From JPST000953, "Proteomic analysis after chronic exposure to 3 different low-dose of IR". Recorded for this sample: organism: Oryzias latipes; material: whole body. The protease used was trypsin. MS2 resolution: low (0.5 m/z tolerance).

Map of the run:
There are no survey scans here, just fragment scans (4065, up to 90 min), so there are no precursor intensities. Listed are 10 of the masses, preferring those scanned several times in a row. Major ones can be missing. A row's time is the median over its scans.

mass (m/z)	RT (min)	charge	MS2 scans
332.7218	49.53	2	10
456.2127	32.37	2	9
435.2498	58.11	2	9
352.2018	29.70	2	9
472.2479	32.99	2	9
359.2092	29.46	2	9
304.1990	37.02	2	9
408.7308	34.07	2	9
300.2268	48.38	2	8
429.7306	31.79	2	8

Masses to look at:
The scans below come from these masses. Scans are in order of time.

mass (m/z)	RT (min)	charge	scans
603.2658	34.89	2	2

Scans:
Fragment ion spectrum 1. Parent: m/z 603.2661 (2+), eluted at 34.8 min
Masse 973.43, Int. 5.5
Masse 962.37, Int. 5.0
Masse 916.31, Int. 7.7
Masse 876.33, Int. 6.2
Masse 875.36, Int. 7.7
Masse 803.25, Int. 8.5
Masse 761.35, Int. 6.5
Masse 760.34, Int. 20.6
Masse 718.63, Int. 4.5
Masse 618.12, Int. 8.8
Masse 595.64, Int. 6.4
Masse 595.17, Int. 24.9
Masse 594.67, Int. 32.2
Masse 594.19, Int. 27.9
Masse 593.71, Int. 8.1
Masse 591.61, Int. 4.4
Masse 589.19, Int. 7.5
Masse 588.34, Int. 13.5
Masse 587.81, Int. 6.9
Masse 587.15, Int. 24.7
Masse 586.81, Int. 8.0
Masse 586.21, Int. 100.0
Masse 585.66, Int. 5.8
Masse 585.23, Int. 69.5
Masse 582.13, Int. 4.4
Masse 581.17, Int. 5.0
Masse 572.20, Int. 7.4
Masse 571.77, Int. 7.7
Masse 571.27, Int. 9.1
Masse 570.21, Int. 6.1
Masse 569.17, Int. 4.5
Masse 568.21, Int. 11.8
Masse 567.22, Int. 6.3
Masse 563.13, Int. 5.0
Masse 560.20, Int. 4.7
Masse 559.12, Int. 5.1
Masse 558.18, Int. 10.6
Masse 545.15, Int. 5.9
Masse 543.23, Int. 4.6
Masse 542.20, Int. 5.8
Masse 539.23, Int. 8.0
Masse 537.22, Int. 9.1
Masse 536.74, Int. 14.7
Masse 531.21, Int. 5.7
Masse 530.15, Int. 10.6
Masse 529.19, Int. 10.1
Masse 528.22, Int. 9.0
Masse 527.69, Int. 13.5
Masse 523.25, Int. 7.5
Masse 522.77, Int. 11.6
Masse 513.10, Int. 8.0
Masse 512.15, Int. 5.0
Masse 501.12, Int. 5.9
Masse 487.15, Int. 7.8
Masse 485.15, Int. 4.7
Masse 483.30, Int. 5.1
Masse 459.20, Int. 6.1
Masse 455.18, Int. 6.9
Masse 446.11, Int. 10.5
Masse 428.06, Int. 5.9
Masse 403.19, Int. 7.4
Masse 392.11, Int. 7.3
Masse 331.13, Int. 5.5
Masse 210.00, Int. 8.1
Match: AGDSDGDGKIGVD (prob. 0.99)
Matched peaks: {"331.13": "b4", "403.19": "y4", "428.06": "b5-H2O", "446.11": "b5", "485.15": "b6-H2O", "530.15": "y11-H2O 2+", "536.74": "b12 2+", "539.23": "y11 2+", "568.21": "y12 2+", "570.21": "y6-H2O", "571.27": "y6-NH3", "588.34": "y6", "594.67": "parent-H2O 2+", "618.12": "b7", "760.34": "y8", "761.35": "y8 iso1", "803.25": "b9", "875.36": "y9", "916.31": "b10", "962.37": "y10", "973.43": "b11"}

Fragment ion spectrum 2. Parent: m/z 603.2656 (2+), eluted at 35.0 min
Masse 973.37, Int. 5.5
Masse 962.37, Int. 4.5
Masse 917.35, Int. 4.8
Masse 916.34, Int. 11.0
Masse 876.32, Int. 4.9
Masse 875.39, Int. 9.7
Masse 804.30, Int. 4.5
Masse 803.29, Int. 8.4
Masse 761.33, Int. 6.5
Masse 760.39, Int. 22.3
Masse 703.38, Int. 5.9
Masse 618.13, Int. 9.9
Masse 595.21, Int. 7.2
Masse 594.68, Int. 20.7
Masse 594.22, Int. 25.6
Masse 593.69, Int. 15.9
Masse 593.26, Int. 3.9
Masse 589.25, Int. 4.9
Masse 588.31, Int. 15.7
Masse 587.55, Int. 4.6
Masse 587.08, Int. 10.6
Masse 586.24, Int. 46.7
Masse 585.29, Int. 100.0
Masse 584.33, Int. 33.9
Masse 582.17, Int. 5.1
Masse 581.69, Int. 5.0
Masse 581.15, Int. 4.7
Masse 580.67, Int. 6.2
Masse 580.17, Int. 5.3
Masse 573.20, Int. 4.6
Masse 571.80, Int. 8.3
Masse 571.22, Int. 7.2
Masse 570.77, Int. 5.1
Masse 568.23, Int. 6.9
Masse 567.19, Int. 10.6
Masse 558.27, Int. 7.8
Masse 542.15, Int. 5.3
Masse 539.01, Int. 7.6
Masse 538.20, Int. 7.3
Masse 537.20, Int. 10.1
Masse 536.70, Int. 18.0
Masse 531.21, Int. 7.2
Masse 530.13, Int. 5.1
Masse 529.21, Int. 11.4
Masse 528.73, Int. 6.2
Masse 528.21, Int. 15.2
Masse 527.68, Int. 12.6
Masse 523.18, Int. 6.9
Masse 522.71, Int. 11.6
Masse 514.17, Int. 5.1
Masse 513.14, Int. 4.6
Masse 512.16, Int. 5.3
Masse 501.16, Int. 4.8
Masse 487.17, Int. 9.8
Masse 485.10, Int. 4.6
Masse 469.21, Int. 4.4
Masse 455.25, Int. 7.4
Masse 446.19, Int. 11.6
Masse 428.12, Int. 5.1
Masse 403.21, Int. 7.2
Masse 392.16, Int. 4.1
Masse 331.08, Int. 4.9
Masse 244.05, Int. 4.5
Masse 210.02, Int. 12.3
The same precursor as scan 1 and at about the same time. The peaks in common include that scan's b10, b11, b12 2+, y4, y6, y8, y9 and y10.
Match: AGDSDGDGKIGVD (prob. 0.99)
Matched peaks: {"244.05": "b3", "331.08": "b4", "403.21": "y4", "428.12": "b5-H2O", "446.19": "b5", "485.10": "b6-H2O", "487.17": "b11 2+", "514.17": "y5-NH3", "531.21": "y5", "536.70": "b12 2+", "571.22": "y6-NH3", "588.31": "y6", "589.25": "y6 iso1", "594.22": "parent-H2O 2+", "618.13": "b7", "703.38": "y7", "760.39": "y8", "761.33": "y8 iso1", "803.29": "b9", "804.30": "b9 iso1", "875.39": "y9", "876.32": "y9 iso1", "916.34": "b10", "917.35": "b10 iso1", "962.37": "y10", "973.37": "b11"}

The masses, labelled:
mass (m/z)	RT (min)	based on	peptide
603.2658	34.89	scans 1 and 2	AGDSDGDGKIGVD